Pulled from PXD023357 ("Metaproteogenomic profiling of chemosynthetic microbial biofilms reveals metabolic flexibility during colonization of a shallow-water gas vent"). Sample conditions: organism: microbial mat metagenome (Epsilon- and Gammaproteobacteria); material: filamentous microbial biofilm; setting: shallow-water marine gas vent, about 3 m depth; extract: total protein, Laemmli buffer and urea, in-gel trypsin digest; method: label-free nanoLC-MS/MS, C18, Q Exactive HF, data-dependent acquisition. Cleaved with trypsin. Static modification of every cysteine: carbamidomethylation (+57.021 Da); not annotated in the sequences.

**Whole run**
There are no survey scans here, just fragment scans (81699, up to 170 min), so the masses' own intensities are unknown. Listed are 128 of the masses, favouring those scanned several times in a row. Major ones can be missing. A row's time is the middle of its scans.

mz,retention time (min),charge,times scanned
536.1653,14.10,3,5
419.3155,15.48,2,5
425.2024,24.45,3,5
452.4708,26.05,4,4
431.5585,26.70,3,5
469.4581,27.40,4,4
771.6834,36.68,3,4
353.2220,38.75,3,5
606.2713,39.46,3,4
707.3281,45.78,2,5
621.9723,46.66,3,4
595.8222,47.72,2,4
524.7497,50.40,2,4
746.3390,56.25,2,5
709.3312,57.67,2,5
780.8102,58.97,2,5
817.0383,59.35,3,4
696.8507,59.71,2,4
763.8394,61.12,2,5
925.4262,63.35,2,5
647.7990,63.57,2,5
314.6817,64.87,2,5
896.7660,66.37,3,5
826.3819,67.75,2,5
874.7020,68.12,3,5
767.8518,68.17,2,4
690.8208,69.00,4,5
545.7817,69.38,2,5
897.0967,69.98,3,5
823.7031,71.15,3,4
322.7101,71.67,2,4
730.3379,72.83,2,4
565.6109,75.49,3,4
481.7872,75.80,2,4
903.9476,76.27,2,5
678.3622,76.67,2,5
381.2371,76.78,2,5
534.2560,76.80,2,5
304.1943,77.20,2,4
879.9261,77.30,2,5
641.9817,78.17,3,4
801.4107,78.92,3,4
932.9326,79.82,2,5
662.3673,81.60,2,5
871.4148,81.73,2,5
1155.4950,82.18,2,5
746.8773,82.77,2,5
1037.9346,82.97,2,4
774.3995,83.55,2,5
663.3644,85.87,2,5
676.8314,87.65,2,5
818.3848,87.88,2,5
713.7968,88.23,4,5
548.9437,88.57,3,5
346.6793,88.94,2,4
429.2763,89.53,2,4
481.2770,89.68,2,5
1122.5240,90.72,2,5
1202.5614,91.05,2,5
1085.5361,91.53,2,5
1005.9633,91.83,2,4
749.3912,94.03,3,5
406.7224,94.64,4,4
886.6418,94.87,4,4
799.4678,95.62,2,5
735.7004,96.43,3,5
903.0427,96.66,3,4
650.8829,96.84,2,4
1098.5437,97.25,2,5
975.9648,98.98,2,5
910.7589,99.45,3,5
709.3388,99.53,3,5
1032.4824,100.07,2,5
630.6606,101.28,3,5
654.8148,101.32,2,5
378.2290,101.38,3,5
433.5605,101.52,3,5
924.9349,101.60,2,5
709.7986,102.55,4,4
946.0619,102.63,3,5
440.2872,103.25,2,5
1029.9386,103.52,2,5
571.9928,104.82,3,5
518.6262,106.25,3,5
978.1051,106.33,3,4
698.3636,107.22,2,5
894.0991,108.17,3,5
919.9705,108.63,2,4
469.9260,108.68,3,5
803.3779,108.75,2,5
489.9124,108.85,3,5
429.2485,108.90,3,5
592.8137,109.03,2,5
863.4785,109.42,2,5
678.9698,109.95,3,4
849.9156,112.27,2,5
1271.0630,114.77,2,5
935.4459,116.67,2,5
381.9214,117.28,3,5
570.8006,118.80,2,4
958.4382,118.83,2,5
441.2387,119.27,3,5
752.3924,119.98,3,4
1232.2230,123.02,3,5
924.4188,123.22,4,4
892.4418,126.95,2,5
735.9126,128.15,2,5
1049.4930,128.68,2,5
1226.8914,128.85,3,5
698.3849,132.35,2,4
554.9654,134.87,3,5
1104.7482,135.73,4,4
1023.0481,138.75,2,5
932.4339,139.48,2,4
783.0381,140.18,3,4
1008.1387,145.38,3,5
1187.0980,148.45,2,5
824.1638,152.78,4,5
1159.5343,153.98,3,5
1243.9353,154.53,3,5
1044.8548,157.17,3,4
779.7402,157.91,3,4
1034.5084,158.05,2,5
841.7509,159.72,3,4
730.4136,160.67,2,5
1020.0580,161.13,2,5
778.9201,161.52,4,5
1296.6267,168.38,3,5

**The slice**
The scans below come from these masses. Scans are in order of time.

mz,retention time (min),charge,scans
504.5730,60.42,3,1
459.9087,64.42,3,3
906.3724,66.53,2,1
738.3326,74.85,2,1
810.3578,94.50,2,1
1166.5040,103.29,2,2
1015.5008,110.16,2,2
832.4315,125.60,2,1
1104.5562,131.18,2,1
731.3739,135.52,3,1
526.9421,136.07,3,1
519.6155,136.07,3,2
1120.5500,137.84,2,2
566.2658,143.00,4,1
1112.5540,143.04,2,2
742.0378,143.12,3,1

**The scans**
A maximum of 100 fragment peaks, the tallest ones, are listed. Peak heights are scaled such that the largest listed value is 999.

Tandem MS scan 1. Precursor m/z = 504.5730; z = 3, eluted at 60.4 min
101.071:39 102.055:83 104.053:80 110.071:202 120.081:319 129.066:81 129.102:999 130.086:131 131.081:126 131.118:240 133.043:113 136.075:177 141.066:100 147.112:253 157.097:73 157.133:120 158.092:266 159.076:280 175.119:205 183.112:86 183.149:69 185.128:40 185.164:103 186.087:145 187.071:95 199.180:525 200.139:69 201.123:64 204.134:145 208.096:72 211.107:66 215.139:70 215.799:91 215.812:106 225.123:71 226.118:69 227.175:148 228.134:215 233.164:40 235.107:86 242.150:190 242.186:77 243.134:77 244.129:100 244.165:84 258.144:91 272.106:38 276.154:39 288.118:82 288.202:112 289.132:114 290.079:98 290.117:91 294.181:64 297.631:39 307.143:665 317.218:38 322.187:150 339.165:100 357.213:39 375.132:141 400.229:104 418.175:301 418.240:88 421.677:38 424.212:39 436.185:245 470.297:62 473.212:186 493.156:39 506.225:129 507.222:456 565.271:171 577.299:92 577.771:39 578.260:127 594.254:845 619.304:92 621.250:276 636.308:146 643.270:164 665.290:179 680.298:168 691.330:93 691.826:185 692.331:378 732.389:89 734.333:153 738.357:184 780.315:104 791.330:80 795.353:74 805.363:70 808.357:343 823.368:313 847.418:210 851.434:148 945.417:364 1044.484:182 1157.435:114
Candidate sequences:
1. LLKDFDDASAECK (0.99)
Ions assigned:
| m/z | ion |
|---|---|
| 147.112 | y1 |
| 307.143 | y2 |
| 436.185 | y3 |
| 507.222 | y4 |
| 594.254 | y5 |
| 297.631 | y5^2 |
| 665.290 | y6 |
| 780.315 | y7 |
| 1157.435 | y10 |
| 643.270 | y11^2 |
| 227.175 | b2 |
| 470.297 | b4 |
| 732.389 | b6 |
| 847.418 | b7 |
| 424.212 | b7^2 |
| 129.102 | y1-H2O |
| 130.086 | y1-NH3 |
| 289.132 | y2-H2O |
| 290.117 | y2-NH3 |
| 418.175 | y3-H2O |
| 199.180 | a2 |
| 288.118 | internal-SAE |
| 357.213 | internal-LKD |
| 493.156 | internal-DFDD |
| 506.225 | internal-KDFD |
| 102.055 | imm(E) |
| 120.081 | imm(F) |
| 133.043 | imm(C(cam)) |

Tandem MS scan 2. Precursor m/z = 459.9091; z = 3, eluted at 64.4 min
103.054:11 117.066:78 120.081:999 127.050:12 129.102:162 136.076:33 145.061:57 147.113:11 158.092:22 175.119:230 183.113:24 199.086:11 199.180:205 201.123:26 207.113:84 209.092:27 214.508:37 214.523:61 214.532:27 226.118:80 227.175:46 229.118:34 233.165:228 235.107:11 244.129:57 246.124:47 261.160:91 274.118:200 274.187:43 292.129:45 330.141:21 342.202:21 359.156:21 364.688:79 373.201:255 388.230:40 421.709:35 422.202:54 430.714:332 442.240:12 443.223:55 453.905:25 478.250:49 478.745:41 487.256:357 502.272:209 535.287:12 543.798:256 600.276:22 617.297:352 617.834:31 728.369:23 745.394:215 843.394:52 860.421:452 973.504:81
Candidate sequences: unassigned

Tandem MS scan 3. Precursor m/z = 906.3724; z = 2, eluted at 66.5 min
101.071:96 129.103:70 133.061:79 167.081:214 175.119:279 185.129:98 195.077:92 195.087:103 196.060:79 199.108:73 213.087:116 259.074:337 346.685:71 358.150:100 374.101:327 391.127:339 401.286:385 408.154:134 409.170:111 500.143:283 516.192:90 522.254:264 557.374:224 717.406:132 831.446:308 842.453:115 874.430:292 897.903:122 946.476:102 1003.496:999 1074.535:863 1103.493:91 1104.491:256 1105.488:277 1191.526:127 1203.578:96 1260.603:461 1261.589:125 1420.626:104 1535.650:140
Candidate sequences:
1. EM(+15.99)DCGEAGDNCGVLIR (0.99)
Ions assigned:
| m/z | ion |
|---|---|
| 175.119 | y1 |
| 401.286 | y3 |
| 557.374 | y5 |
| 717.406 | y6 |
| 831.446 | y7 |
| 946.476 | y8 |
| 1003.496 | y9 |
| 1074.535 | y10 |
| 1203.578 | y11 |
| 1260.603 | y12 |
| 1420.626 | y13 |
| 1535.650 | y14 |
| 213.087 | b2-CH4SO |
| 259.074 | b2-H2O |
| 374.101 | b3-H2O |

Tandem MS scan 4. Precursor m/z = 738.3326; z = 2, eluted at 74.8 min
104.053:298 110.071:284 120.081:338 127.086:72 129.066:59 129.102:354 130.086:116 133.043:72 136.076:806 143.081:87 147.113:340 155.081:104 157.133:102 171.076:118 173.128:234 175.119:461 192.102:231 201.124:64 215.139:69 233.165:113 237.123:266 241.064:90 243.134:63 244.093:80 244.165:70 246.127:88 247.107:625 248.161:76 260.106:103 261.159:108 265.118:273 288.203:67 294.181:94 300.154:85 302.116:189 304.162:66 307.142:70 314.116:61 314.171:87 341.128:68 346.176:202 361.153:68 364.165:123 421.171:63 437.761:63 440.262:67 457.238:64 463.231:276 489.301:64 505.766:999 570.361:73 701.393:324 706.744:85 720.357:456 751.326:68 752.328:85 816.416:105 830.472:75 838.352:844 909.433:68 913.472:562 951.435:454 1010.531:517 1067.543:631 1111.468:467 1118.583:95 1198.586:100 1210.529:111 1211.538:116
Candidate sequences:
1. YTVCISCQVGCK with an M+1 precursor (0.99)
Ions assigned:
| m/z | ion |
|---|---|
| 147.113 | y1 |
| 307.142 | y2 |
| 364.165 | y3 |
| 463.231 | y4 |
| 751.326 | y6 |
| 838.352 | y7 |
| 951.435 | y8 |
| 1111.468 | y9 |
| 1210.529 | y10 |
| 265.118 | b2 |
| 129.102 | y1-H2O |
| 130.086 | y1-NH3 |
| 247.107 | b2-H2O |
| 346.176 | b3-H2O |
| 237.123 | a2 |
| 361.153 | internal-TVC |
| 133.043 | imm(C(cam)) |
| 136.076 | imm(Y) |
| 752.328 | y6+i |
| 1211.538 | y10+i |

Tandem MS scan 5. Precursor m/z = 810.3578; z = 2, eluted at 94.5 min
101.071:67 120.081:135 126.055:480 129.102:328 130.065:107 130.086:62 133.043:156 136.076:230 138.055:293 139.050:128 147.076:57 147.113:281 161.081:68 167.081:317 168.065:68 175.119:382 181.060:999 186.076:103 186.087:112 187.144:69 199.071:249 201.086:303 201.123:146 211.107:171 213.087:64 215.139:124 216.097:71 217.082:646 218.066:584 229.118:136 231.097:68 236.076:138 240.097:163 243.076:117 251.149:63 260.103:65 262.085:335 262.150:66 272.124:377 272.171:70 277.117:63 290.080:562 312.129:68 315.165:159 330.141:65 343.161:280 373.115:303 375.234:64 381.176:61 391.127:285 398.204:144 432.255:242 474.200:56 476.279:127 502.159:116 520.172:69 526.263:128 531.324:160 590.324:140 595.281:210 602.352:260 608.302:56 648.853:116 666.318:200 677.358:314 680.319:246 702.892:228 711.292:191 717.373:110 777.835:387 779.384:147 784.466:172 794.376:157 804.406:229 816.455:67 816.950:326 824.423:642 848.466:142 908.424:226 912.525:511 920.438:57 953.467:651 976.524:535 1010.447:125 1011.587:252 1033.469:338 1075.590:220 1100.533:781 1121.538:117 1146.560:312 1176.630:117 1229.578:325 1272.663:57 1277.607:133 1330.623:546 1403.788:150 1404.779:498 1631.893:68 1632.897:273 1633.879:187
Candidate sequences:
1. CETEFEFSNTVTR (0.99)
Ions assigned:
| m/z | ion |
|---|---|
| 175.119 | y1 |
| 375.234 | y3 |
| 476.279 | y4 |
| 590.324 | y5 |
| 677.358 | y6 |
| 824.423 | y7 |
| 953.467 | y8 |
| 1100.533 | y9 |
| 1229.578 | y10 |
| 1330.623 | y11 |
| 290.080 | b2 |
| 391.127 | b3 |
| 520.172 | b4 |
| 373.115 | b3-H2O |
| 502.159 | b4-H2O |
| 133.043 | a1 |
| 262.085 | a2 |
| 315.165 | internal-NTV |
| 120.081 | imm(F) |

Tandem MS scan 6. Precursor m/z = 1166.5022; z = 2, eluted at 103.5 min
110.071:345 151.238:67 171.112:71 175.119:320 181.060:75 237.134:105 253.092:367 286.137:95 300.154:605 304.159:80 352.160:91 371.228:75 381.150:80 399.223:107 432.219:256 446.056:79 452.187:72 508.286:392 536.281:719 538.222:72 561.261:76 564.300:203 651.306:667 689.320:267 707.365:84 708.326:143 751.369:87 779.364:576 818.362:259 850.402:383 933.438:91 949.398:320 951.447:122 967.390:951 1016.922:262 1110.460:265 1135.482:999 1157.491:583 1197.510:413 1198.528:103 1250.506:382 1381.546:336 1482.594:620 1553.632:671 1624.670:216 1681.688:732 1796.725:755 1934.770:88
Candidate sequences:
1. IGEVHDGAATMDWMEQEQER (0.99)
Ions assigned:
| m/z | ion |
|---|---|
| 175.119 | y1 |
| 304.159 | y2 |
| 432.219 | y3 |
| 561.261 | y4 |
| 689.320 | y5 |
| 818.362 | y6 |
| 949.398 | y7 |
| 1135.482 | y8 |
| 1250.506 | y9 |
| 1381.546 | y10 |
| 1482.594 | y11 |
| 1553.632 | y12 |
| 1624.670 | y13 |
| 1681.688 | y14 |
| 1796.725 | y15 |
| 967.390 | y16^2 |
| 1016.922 | y17^2 |
| 171.112 | b2 |
| 300.154 | b3 |
| 399.223 | b4 |
| 536.281 | b5 |
| 651.306 | b6 |
| 708.326 | b7 |
| 779.364 | b8 |
| 850.402 | b9 |
| 951.447 | b10 |
| 1197.510 | b12 |
| 933.438 | b10-H2O |
| 371.228 | a4 |
| 508.286 | a5 |
| 751.369 | a8 |
| 1157.491 | prec-H2O^2 |
| 237.134 | internal-VH |
| 253.092 | internal-HD |
| 286.137 | internal-GEV |
| 352.160 | internal-VHD |
| 381.150 | internal-HDGA |
| 110.071 | imm(H) |

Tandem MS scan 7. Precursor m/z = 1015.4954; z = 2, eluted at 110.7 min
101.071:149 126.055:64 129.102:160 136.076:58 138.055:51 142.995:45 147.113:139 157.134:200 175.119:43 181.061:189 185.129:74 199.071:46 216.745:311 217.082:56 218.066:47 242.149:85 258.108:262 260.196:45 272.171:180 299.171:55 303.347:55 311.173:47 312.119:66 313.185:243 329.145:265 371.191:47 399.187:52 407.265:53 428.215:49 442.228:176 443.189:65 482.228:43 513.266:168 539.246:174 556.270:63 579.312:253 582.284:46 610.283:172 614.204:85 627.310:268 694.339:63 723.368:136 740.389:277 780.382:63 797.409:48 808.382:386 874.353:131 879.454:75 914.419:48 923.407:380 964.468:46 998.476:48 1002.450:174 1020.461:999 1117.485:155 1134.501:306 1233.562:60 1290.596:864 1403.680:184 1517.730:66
Candidate sequences:
1. AIQEANIGVNPN(+0.98)NDGDFIK (0.90)
2. AIQEANIGVNPNN(+0.98)DGDFIK (0.05)
The doubt is over which residue is modified.
Ions assigned (first sequence):
| m/z | ion |
|---|---|
| 147.113 | y1 |
| 260.196 | y2 |
| 407.265 | y3 |
| 579.312 | y5 |
| 694.339 | y6 |
| 808.382 | y7 |
| 923.407 | y8 |
| 1020.461 | y9 |
| 1134.501 | y10 |
| 1233.562 | y11 |
| 1290.596 | y12 |
| 1403.680 | y13 |
| 1517.730 | y14 |
| 185.129 | b2 |
| 313.185 | b3 |
| 442.228 | b4 |
| 513.266 | b5 |
| 627.310 | b6 |
| 740.389 | b7 |
| 797.409 | b8 |
| 129.102 | y1-H2O |
| 1002.450 | y9-H2O |
| 1117.485 | y10-NH3 |
| 914.419 | y17-H2O^2 |
| 610.283 | b6-NH3 |
| 723.368 | b7-NH3 |
| 780.382 | b8-NH3 |
| 879.454 | b9-NH3 |
| 157.134 | a2 |
| 242.149 | internal-IQ |
| 258.108 | internal-QE |
| 299.171 | internal-ANI |
| 311.173 | internal-VNP |
| 329.145 | internal-QEA |
| 371.191 | internal-IQE |
| 428.215 | internal-EANI |
| 443.189 | internal-QEAN |
| 614.204 | internal-PN(+0.98)NDGD |
| 101.071 | imm(Q) |

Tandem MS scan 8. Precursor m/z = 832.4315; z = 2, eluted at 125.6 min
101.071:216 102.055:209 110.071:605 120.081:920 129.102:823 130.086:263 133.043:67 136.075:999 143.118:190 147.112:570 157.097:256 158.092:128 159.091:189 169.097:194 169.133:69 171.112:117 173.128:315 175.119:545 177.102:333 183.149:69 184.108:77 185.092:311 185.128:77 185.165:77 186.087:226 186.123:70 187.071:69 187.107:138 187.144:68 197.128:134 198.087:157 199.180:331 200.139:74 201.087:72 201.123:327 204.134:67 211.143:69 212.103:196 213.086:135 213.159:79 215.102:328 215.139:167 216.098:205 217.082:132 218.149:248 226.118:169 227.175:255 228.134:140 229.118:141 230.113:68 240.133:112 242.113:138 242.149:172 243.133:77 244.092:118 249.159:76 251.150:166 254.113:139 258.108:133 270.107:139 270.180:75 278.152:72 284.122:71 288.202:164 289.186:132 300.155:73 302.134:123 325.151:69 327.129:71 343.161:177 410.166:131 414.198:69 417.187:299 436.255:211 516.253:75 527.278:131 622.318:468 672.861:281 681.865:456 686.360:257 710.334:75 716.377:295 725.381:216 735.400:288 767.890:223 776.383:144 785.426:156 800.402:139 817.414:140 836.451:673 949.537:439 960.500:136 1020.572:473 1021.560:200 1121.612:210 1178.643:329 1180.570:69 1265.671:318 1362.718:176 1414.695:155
Candidate sequences:
1. VDSPSGTALTLGEFAAK (0.99)
Ions assigned:
| m/z | ion |
|---|---|
| 147.112 | y1 |
| 218.149 | y2 |
| 289.186 | y3 |
| 436.255 | y4 |
| 622.318 | y6 |
| 735.400 | y7 |
| 836.451 | y8 |
| 949.537 | y9 |
| 1020.572 | y10 |
| 1121.612 | y11 |
| 1178.643 | y12 |
| 1265.671 | y13 |
| 1362.718 | y14 |
| 681.865 | y14^2 |
| 725.381 | y15^2 |
| 215.102 | b2 |
| 302.134 | b3 |
| 129.102 | y1-H2O |
| 130.086 | y1-NH3 |
| 200.139 | y2-H2O |
| 201.123 | y2-NH3 |
| 672.861 | y14-H2O^2 |
| 716.377 | y15-H2O^2 |
| 284.122 | b3-H2O |
| 187.107 | a2 |
| 212.103 | internal-GTA-H2O |
| 230.113 | internal-GTA |
| 242.113 | internal-PSG |
| 300.155 | internal-LGE |
| 343.161 | internal-PSGT |
| 414.198 | internal-PSGTA |
| 527.278 | internal-PSGTAL |
| 102.055 | imm(E) |
| 120.081 | imm(F) |

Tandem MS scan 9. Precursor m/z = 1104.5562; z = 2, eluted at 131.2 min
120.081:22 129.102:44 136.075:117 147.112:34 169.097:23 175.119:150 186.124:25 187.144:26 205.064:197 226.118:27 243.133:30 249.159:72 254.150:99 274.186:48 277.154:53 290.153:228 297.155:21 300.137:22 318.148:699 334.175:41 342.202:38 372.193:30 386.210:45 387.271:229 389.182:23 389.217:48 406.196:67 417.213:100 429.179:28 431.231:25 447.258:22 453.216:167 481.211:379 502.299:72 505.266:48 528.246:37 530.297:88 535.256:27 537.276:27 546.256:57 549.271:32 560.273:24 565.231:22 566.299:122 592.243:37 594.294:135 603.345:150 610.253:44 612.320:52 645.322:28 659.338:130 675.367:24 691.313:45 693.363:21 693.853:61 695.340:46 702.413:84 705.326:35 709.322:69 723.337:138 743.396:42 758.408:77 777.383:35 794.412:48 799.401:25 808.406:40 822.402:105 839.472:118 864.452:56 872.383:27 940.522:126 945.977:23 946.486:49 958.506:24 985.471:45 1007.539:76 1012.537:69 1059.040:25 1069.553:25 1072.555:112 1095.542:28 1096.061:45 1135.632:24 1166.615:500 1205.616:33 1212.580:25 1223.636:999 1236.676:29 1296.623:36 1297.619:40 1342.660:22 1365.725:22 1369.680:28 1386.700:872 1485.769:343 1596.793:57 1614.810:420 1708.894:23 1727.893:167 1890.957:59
Candidate sequences:
1. M(+15.99)GLYIEVYGPETHVTDIVR (0.99)
Ions assigned:
| m/z | ion |
|---|---|
| 175.119 | y1 |
| 274.186 | y2 |
| 387.271 | y3 |
| 502.299 | y4 |
| 603.345 | y5 |
| 702.413 | y6 |
| 839.472 | y7 |
| 940.522 | y8 |
| 1069.553 | y9 |
| 1166.615 | y10 |
| 1223.636 | y11 |
| 612.320 | y11^2 |
| 1386.700 | y12 |
| 693.853 | y12^2 |
| 1485.769 | y13 |
| 1614.810 | y14 |
| 1727.893 | y15 |
| 864.452 | y15^2 |
| 1890.957 | y16 |
| 945.977 | y16^2 |
| 205.064 | b2 |
| 318.148 | b3 |
| 481.211 | b4 |
| 594.294 | b5 |
| 723.337 | b6 |
| 822.402 | b7 |
| 985.471 | b8 |
| 1205.616 | y11-H2O |
| 1369.680 | y12-NH3 |
| 1596.793 | y14-H2O |
| 799.401 | y14-NH3^2 |
| 254.150 | b3-CH4SO |
| 300.137 | b3-H2O |
| 417.213 | b4-CH4SO |
| 530.297 | b5-CH4SO |
| 659.338 | b6-CH4SO |
| 705.326 | b6-H2O |
| 758.408 | b7-CH4SO |
| 290.153 | a3 |
| 453.216 | a4 |
| 566.299 | a5 |
| 695.340 | a6 |
| 794.412 | a7 |
| 1072.555 | prec-CH4SO^2 |
| 1095.542 | prec-H2O^2 |
| 243.133 | internal-IE |
| 249.159 | internal-LY-CO |
| 277.154 | internal-LY |
| 334.175 | internal-GLY |
| 342.202 | internal-IEV |
| 406.196 | internal-YIE |
| 447.258 | internal-GLYI |
| 505.266 | internal-YIEV |
| 136.075 | imm(Y) |
| 946.486 | y16^2+i |

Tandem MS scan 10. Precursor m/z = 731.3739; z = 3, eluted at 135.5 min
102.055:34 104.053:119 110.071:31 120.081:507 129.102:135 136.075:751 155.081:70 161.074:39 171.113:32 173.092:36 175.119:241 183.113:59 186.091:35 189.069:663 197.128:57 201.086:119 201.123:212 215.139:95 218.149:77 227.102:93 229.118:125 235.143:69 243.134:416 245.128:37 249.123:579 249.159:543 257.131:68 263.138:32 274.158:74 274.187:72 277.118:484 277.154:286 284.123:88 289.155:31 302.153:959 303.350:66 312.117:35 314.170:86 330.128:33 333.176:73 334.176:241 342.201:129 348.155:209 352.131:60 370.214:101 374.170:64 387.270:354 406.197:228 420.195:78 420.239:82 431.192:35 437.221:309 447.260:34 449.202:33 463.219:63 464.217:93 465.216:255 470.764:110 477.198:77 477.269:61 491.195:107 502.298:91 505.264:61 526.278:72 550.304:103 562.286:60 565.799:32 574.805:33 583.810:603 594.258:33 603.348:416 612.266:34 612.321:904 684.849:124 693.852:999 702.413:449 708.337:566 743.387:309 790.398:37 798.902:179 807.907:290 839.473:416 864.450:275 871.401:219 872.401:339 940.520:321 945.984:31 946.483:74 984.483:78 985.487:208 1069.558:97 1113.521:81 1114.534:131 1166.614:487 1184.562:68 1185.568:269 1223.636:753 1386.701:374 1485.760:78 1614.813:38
Against scan 9, this peptide measures about 16.00 Da lighter. The peaks in common include that scan's y11, y11^2, y12, y12^2, y13, y14, y15^2 and y16^2. Shifted by that mass: scan 9's b2 to 189.069, b3 to 302.153, b4 to 465.216.
Candidate sequences:
1. MGLYIEVYGPETHVTDIVR (0.99)
Ions assigned:
| m/z | ion |
|---|---|
| 175.119 | y1 |
| 274.187 | y2 |
| 387.270 | y3 |
| 502.298 | y4 |
| 603.348 | y5 |
| 702.413 | y6 |
| 839.473 | y7 |
| 420.239 | y7^2 |
| 940.520 | y8 |
| 470.764 | y8^2 |
| 1069.558 | y9 |
| 1166.614 | y10 |
| 583.810 | y10^2 |
| 1223.636 | y11 |
| 612.321 | y11^2 |
| 1386.701 | y12 |
| 693.852 | y12^2 |
| 1485.760 | y13 |
| 743.387 | y13^2 |
| 1614.813 | y14 |
| 807.907 | y14^2 |
| 864.450 | y15^2 |
| 945.984 | y16^2 |
| 189.069 | b2 |
| 302.153 | b3 |
| 465.216 | b4 |
| 526.278 | y9-H2O^2 |
| 574.805 | y10-H2O^2 |
| 684.849 | y12-H2O^2 |
| 798.902 | y14-H2O^2 |
| 161.074 | a2 |
| 274.158 | a3 |
| 437.221 | a4 |
| 155.081 | internal-GP |
| 171.113 | internal-GL |
| 183.113 | internal-VT-H2O |
| 201.123 | internal-VT |
| 215.139 | internal-IE-CO |
| 227.102 | internal-PE |
| 229.118 | internal-EV |
| 235.143 | internal-VY-CO |
| 243.134 | internal-IE |
| 249.159 | internal-LY-CO |
| 263.138 | internal-VY |
| 277.154 | internal-LY |
| 284.123 | internal-GPE |
| 334.176 | internal-GLY |
| 342.201 | internal-IEV |
| 406.197 | internal-YIE |
| 447.260 | internal-GLYI |
| 449.202 | internal-EVYG |
| 505.264 | internal-YIEV |
| 102.055 | imm(E) |
| 104.053 | imm(M) |
| 110.071 | imm(H) |
| 136.075 | imm(Y) |
Likely interfering peptide: FEAELYPFMDAK, charge 2, m/z 730.84; its peaks: y2 218.149, b2 277.118, y3 333.176, b3 348.155, y4 464.217, b4 477.198, y6 708.337, y7 871.401, y8 984.483, y9 1113.521, y10 1184.562

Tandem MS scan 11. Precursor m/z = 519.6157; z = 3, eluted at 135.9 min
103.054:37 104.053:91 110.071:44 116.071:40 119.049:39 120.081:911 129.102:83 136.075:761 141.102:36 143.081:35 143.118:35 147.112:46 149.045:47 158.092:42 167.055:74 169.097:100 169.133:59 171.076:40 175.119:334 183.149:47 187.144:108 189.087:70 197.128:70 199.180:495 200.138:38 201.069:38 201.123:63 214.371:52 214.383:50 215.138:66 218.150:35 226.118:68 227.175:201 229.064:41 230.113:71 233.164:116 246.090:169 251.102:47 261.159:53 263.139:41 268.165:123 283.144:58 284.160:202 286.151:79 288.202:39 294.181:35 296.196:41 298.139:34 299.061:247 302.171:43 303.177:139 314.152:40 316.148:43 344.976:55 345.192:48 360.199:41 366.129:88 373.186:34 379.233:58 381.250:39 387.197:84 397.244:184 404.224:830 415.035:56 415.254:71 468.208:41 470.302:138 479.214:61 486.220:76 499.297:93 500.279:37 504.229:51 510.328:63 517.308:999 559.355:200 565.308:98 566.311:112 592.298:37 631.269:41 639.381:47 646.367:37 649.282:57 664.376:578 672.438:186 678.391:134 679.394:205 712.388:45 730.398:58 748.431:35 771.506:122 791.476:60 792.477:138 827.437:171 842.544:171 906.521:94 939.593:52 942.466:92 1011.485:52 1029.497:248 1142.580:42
Candidate sequences:
1. IISTISDYFLTQR (0.99)
Ions assigned:
| m/z | ion |
|---|---|
| 175.119 | y1 |
| 303.177 | y2 |
| 404.224 | y3 |
| 517.308 | y4 |
| 664.376 | y5 |
| 827.437 | y6 |
| 942.466 | y7 |
| 1029.497 | y8 |
| 1142.580 | y9 |
| 227.175 | b2 |
| 415.254 | b4 |
| 730.398 | b7 |
| 158.092 | y1-NH3 |
| 286.151 | y2-NH3 |
| 387.197 | y3-NH3 |
| 499.297 | y4-H2O |
| 500.279 | y4-NH3 |
| 646.367 | y5-H2O |
| 1011.485 | y8-H2O |
| 296.196 | b3-H2O |
| 397.244 | b4-H2O |
| 510.328 | b5-H2O |
| 712.388 | b7-H2O |
| 199.180 | a2 |
| 171.076 | internal-ST-H2O |
| 187.144 | internal-TI-CO |
| 189.087 | internal-ST |
| 197.128 | internal-TI-H2O |
| 201.123 | internal-IS |
| 215.138 | internal-TI |
| 230.113 | internal-TQ |
| 233.164 | internal-FL-CO |
| 261.159 | internal-FL |
| 284.160 | internal-IST-H2O |
| 298.139 | internal-ISD-H2O |
| 302.171 | internal-IST |
| 316.148 | internal-ISD |
| 366.129 | internal-SDY |
| 479.214 | internal-ISDY |
| 120.081 | imm(F) |
| 136.075 | imm(Y) |

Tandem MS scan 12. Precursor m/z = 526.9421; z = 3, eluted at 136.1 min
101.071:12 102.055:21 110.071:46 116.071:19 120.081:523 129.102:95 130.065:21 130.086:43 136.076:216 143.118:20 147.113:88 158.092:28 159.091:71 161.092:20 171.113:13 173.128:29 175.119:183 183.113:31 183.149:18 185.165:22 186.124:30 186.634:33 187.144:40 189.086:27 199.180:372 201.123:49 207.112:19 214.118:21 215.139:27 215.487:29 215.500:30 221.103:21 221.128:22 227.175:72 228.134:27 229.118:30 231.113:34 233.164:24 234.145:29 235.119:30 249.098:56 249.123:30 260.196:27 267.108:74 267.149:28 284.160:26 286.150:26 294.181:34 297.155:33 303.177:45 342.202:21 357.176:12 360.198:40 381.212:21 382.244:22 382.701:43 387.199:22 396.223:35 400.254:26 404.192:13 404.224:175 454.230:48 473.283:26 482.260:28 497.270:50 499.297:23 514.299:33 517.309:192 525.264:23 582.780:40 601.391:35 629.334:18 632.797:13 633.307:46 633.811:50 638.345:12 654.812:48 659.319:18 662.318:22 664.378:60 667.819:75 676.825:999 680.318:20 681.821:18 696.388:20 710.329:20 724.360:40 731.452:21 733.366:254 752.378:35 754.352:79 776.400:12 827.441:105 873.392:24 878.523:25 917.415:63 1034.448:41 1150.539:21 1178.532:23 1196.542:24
Relative to scan 11, the neutral mass is about 21.98 Da heavier. Shared peaks include that scan's b2, y1, y2, y3, y4, y5 and y6. Moved by the same mass: that scan's b7 to 752.378.
Candidate sequences:
1. IISTISDYFLTQR plus a sodium ion in place of a proton (+21.982 Da), site not determined (0.90)
Ions assigned:
| m/z | ion |
|---|---|
| 175.119 | y1 |
| 303.177 | y2 |
| 404.224 | y3 |
| 517.309 | y4 |
| 664.378 | y5 |
| 827.441 | y6 |
| 582.780 | y9^2 |
| 633.307 | y10^2 |
| 676.825 | y11^2 |
| 733.366 | y12^2 |
| 227.175 | b2 |
| 752.378 | b7 |
| 158.092 | y1-NH3 |
| 286.150 | y2-NH3 |
| 387.199 | y3-NH3 |
| 499.297 | y4-H2O |
| 1034.448 | y8-NH3 |
| 667.819 | y11-H2O^2 |
| 724.360 | y12-H2O^2 |
| 199.180 | a2 |
| 161.092 | internal-ST-CO |
| 173.128 | internal-IS-CO |
| 183.113 | internal-IS-H2O |
| 187.144 | internal-TI-CO |
| 189.086 | internal-ST |
| 201.123 | internal-IS |
| 215.139 | internal-TI |
| 101.071 | imm(Q) |
| 120.081 | imm(F) |
| 136.076 | imm(Y) |
| 633.811 | y10^2+i |

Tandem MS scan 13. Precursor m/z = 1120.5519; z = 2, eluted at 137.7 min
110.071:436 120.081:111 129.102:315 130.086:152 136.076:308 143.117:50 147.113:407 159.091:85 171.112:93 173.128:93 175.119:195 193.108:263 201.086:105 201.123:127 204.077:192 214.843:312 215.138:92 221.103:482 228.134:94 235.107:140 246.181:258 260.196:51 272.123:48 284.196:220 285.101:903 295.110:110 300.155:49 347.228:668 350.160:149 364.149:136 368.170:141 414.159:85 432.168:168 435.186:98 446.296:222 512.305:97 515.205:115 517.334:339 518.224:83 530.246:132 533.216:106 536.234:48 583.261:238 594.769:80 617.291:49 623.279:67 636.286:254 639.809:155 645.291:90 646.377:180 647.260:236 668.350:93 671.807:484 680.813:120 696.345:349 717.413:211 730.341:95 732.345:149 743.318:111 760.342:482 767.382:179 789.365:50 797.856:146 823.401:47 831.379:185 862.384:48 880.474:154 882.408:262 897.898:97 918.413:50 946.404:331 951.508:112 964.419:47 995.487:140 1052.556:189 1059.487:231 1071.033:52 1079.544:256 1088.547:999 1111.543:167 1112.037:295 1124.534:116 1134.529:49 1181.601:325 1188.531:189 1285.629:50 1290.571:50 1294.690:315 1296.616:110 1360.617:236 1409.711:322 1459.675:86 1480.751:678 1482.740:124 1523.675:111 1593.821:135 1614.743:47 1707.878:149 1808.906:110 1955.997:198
Candidate sequences:
1. HM(+15.99)FTNLADIETAYAEAVTVK (0.99)
Ions assigned:
| m/z | ion |
|---|---|
| 147.113 | y1 |
| 246.181 | y2 |
| 347.228 | y3 |
| 446.296 | y4 |
| 517.334 | y5 |
| 646.377 | y6 |
| 717.413 | y7 |
| 880.474 | y8 |
| 951.508 | y9 |
| 1052.556 | y10 |
| 1181.601 | y11 |
| 1294.690 | y12 |
| 1409.711 | y13 |
| 1480.751 | y14 |
| 1593.821 | y15 |
| 1707.878 | y16 |
| 1808.906 | y17 |
| 1955.997 | y18 |
| 285.101 | b2 |
| 432.168 | b3 |
| 533.216 | b4 |
| 647.260 | b5 |
| 760.342 | b6 |
| 831.379 | b7 |
| 946.404 | b8 |
| 1059.487 | b9 |
| 1188.531 | b10 |
| 594.769 | b10^2 |
| 645.291 | b11^2 |
| 1360.617 | b12 |
| 680.813 | b12^2 |
| 1523.675 | b13 |
| 797.856 | b14^2 |
| 862.384 | b15^2 |
| 897.898 | b16^2 |
| 129.102 | y1-H2O |
| 130.086 | y1-NH3 |
| 221.103 | b2-CH4SO |
| 368.170 | b3-CH4SO |
| 414.159 | b3-H2O |
| 515.205 | b4-H2O |
| 583.261 | b5-CH4SO |
| 696.345 | b6-CH4SO |
| 743.318 | b6-NH3 |
| 767.382 | b7-CH4SO |
| 882.408 | b8-CH4SO |
| 995.487 | b9-CH4SO |
| 1124.534 | b10-CH4SO |
| 636.286 | b11-H2O^2 |
| 1296.616 | b12-CH4SO |
| 671.807 | b12-H2O^2 |
| 1459.675 | b13-CH4SO |
| 732.345 | a6 |
| 918.413 | a8 |
| 1088.547 | prec-CH4SO^2 |
| 1111.543 | prec-H2O^2 |
| 1112.037 | prec-NH3^2 |
| 143.117 | internal-AV-CO |
| 171.112 | internal-AV |
| 173.128 | internal-VT-CO |
| 201.086 | internal-AE |
| 201.123 | internal-VT |
| 228.134 | internal-NL |
| 235.107 | internal-AY |
| 272.123 | internal-AEA |
| 295.110 | internal-M(+15.99)F |
| 300.155 | internal-LAD |
| 364.149 | internal-YAE |
| 435.186 | internal-AYAE |
| 110.071 | imm(H) |
| 120.081 | imm(F) |
| 136.076 | imm(Y) |

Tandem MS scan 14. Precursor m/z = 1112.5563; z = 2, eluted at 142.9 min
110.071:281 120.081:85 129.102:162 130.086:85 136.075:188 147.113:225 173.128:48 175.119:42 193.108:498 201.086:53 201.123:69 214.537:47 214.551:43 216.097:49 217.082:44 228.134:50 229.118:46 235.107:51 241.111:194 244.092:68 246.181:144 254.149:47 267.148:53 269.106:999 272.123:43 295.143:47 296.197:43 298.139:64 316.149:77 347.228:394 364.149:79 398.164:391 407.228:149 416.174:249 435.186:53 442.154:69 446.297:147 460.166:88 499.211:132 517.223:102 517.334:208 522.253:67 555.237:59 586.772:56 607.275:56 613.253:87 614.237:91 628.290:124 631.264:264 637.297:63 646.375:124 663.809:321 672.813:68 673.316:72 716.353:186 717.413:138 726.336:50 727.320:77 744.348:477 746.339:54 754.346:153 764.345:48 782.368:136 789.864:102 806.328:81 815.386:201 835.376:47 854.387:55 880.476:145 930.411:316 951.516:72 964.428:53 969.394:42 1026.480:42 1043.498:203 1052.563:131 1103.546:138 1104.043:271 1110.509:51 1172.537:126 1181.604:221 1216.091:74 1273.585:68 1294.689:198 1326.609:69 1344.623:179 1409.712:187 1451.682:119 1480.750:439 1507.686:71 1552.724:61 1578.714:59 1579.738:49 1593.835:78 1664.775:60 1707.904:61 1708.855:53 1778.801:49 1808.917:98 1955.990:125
Against scan 13, this peptide measures about 15.99 Da lighter. Shared peaks include scan 13's y10, y11, y12, y13, y14, y15, y17 and y18. Shifted by that mass: that scan's b2 to 269.106, b3 to 416.174, b4 to 517.223, b5 to 631.264, b6 to 744.348.
Candidate sequences:
1. HMFTNLADIETAYAEAVTVK (0.99)
Ions assigned:
| m/z | ion |
|---|---|
| 147.113 | y1 |
| 246.181 | y2 |
| 347.228 | y3 |
| 446.297 | y4 |
| 517.334 | y5 |
| 646.375 | y6 |
| 717.413 | y7 |
| 880.476 | y8 |
| 951.516 | y9 |
| 1052.563 | y10 |
| 1181.604 | y11 |
| 1294.689 | y12 |
| 1409.712 | y13 |
| 1480.750 | y14 |
| 1593.835 | y15 |
| 1808.917 | y17 |
| 1955.990 | y18 |
| 269.106 | b2 |
| 416.174 | b3 |
| 517.223 | b4 |
| 631.264 | b5 |
| 744.348 | b6 |
| 815.386 | b7 |
| 930.411 | b8 |
| 1043.498 | b9 |
| 1172.537 | b10 |
| 586.772 | b10^2 |
| 1273.585 | b11 |
| 637.297 | b11^2 |
| 1344.623 | b12 |
| 672.813 | b12^2 |
| 1507.686 | b13 |
| 754.346 | b13^2 |
| 1578.714 | b14 |
| 789.864 | b14^2 |
| 854.387 | b15^2 |
| 1778.801 | b16 |
| 129.102 | y1-H2O |
| 130.086 | y1-NH3 |
| 398.164 | b3-H2O |
| 499.211 | b4-H2O |
| 613.253 | b5-H2O |
| 614.237 | b5-NH3 |
| 726.336 | b6-H2O |
| 727.320 | b6-NH3 |
| 628.290 | b11-H2O^2 |
| 1326.609 | b12-H2O |
| 663.809 | b12-H2O^2 |
| 241.111 | a2 |
| 716.353 | a6 |
| 1103.546 | prec-H2O^2 |
| 1104.043 | prec-NH3^2 |
| 173.128 | internal-VT-CO |
| 201.086 | internal-AE |
| 201.123 | internal-VT |
| 216.097 | internal-TN |
| 228.134 | internal-NL |
| 229.118 | internal-DI |
| 235.107 | internal-AY |
| 272.123 | internal-AEA |
| 364.149 | internal-YAE |
| 435.186 | internal-AYAE |
| 110.071 | imm(H) |
| 120.081 | imm(F) |
| 136.075 | imm(Y) |
| 673.316 | b12^2+i |

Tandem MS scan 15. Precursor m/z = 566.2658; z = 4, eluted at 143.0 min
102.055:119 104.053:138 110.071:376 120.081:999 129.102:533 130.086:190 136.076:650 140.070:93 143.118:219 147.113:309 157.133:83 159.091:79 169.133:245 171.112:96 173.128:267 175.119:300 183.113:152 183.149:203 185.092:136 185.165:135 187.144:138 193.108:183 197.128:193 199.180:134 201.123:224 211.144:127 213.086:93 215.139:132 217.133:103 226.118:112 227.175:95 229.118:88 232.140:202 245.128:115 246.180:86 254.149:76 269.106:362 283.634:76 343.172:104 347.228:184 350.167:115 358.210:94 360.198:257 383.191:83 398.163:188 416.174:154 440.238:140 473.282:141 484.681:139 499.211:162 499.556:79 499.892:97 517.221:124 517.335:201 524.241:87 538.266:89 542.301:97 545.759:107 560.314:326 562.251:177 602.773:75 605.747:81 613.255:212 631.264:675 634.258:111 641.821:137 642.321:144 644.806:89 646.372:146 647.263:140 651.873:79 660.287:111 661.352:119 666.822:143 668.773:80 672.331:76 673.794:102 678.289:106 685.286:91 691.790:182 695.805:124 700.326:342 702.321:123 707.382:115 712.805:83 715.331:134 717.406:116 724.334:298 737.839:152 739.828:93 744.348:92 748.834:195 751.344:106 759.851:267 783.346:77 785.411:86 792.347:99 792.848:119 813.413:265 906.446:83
Against scan 14, this peptide measures about 37.94 Da heavier. Shared peaks include scan 14's b5, b6, y1, y2, y3, y5, y6 and y7. Moved by the same mass, divided by the ion's charge: scan 14's b10^2 to 605.747, b12^2 to 691.790.
Candidate sequences:
1. HMFTNLADIETAYAEAVTVK plus a calcium ion in place of two protons (+37.947 Da), site not determined (0.90)
Ions assigned:
| m/z | ion |
|---|---|
| 147.113 | y1 |
| 246.180 | y2 |
| 347.228 | y3 |
| 517.335 | y5 |
| 646.372 | y6 |
| 717.406 | y7 |
| 666.822 | y12^2 |
| 724.334 | y13^2 |
| 759.851 | y14^2 |
| 269.106 | b2 |
| 416.174 | b3 |
| 517.221 | b4 |
| 631.264 | b5 |
| 744.348 | b6 |
| 605.747 | b10^2 |
| 691.790 | b12^2 |
| 129.102 | y1-H2O |
| 130.086 | y1-NH3 |
| 215.139 | y4-NH3^2 |
| 715.331 | y13-H2O^2 |
| 751.344 | y14-NH3^2 |
| 398.163 | b3-H2O |
| 499.211 | b4-H2O |
| 613.255 | b5-H2O |
| 647.263 | b11-H2O^2 |
| 143.118 | internal-AV-CO |
| 171.112 | internal-AV |
| 173.128 | internal-VT-CO |
| 183.113 | internal-VT-H2O |
| 201.123 | internal-VT |
| 229.118 | internal-DI |
| 102.055 | imm(E) |
| 104.053 | imm(M) |
| 110.071 | imm(H) |
| 120.081 | imm(F) |
| 136.076 | imm(Y) |

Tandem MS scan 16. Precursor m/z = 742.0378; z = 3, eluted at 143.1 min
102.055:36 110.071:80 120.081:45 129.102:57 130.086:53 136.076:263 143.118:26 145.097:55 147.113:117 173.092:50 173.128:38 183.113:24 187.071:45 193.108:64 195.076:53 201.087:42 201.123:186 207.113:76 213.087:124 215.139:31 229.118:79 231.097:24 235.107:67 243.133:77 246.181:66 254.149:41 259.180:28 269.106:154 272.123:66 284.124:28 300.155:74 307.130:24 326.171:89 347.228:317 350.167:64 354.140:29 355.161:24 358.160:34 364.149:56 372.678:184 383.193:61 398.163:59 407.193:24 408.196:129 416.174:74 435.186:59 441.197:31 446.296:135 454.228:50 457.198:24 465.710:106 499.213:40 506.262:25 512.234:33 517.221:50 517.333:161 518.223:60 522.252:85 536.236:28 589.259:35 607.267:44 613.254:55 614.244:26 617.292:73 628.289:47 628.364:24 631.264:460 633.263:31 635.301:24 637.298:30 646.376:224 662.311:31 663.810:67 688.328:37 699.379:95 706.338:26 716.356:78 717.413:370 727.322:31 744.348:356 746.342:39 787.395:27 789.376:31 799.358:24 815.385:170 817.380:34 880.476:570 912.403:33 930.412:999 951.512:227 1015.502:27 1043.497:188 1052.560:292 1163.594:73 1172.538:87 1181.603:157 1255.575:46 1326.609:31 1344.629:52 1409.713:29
Same neutral mass as scan 14, at another charge and at about the same time. Recurring here: scan 14's y5, y6, y7, y8, y9, y10, y11 and y13.
Candidate sequences:
1. HMFTNLADIETAYAEAVTVK (0.99)
Ions assigned:
| m/z | ion |
|---|---|
| 147.113 | y1 |
| 246.181 | y2 |
| 347.228 | y3 |
| 446.296 | y4 |
| 517.333 | y5 |
| 646.376 | y6 |
| 717.413 | y7 |
| 880.476 | y8 |
| 951.512 | y9 |
| 1052.560 | y10 |
| 1181.603 | y11 |
| 1409.713 | y13 |
| 269.106 | b2 |
| 416.174 | b3 |
| 517.221 | b4 |
| 631.264 | b5 |
| 744.348 | b6 |
| 372.678 | b6^2 |
| 815.385 | b7 |
| 408.196 | b7^2 |
| 930.412 | b8 |
| 465.710 | b8^2 |
| 1043.497 | b9 |
| 522.252 | b9^2 |
| 1172.538 | b10 |
| 637.298 | b11^2 |
| 1344.629 | b12 |
| 129.102 | y1-H2O |
| 130.086 | y1-NH3 |
| 215.139 | y4-NH3^2 |
| 628.364 | y6-H2O |
| 1163.594 | y11-H2O |
| 398.163 | b3-H2O |
| 499.213 | b4-H2O |
| 613.254 | b5-H2O |
| 614.244 | b5-NH3 |
| 307.130 | b5-H2O^2 |
| 727.322 | b6-NH3 |
| 912.403 | b8-H2O |
| 457.198 | b8-NH3^2 |
| 1255.575 | b11-H2O |
| 628.289 | b11-H2O^2 |
| 1326.609 | b12-H2O |
| 663.810 | b12-H2O^2 |
| 716.356 | a6 |
| 787.395 | a7 |
| 1015.502 | a9 |
| 145.097 | internal-TA-CO |
| 173.092 | internal-TA |
| 173.128 | internal-VT-CO |
| 183.113 | internal-VT-H2O |
| 187.071 | internal-AD |
| 201.087 | internal-AE |
| 201.123 | internal-VT |
| 207.113 | internal-AY-CO |
| 213.087 | internal-ET-H2O |
| 229.118 | internal-DI |
| 231.097 | internal-ET |
| 235.107 | internal-AY |
| 243.133 | internal-IE |
| 272.123 | internal-AEA |
| 300.155 | internal-LAD |
| 358.160 | internal-DIE |
| 364.149 | internal-YAE |
| 407.193 | internal-TAYA |
| 435.186 | internal-AYAE |
| 102.055 | imm(E) |
| 110.071 | imm(H) |
| 120.081 | imm(F) |
| 136.076 | imm(Y) |

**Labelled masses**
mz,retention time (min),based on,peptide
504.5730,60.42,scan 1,LLKDFDDASAECK
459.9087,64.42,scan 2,not assigned
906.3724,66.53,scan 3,EM(+15.99)DCGEAGDNCGVLIR
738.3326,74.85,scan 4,YTVCISCQVGCK with an M+1 precursor
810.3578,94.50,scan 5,CETEFEFSNTVTR
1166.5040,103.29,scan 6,IGEVHDGAATMDWMEQEQER
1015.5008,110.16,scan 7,AIQEANIGVNPN(+0.98)NDGDFIK (site uncertain)
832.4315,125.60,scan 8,VDSPSGTALTLGEFAAK
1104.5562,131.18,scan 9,M(+15.99)GLYIEVYGPETHVTDIVR
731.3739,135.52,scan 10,MGLYIEVYGPETHVTDIVR
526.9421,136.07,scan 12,"IISTISDYFLTQR plus a sodium ion in place of a proton (+21.982 Da), site not determined"
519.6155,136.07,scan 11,IISTISDYFLTQR
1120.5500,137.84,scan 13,HM(+15.99)FTNLADIETAYAEAVTVK
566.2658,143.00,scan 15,"HMFTNLADIETAYAEAVTVK and a calcium ion in place of two protons (+37.947 Da), position not fixed by the fragments"
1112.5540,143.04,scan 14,HMFTNLADIETAYAEAVTVK
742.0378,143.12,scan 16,HMFTNLADIETAYAEAVTVK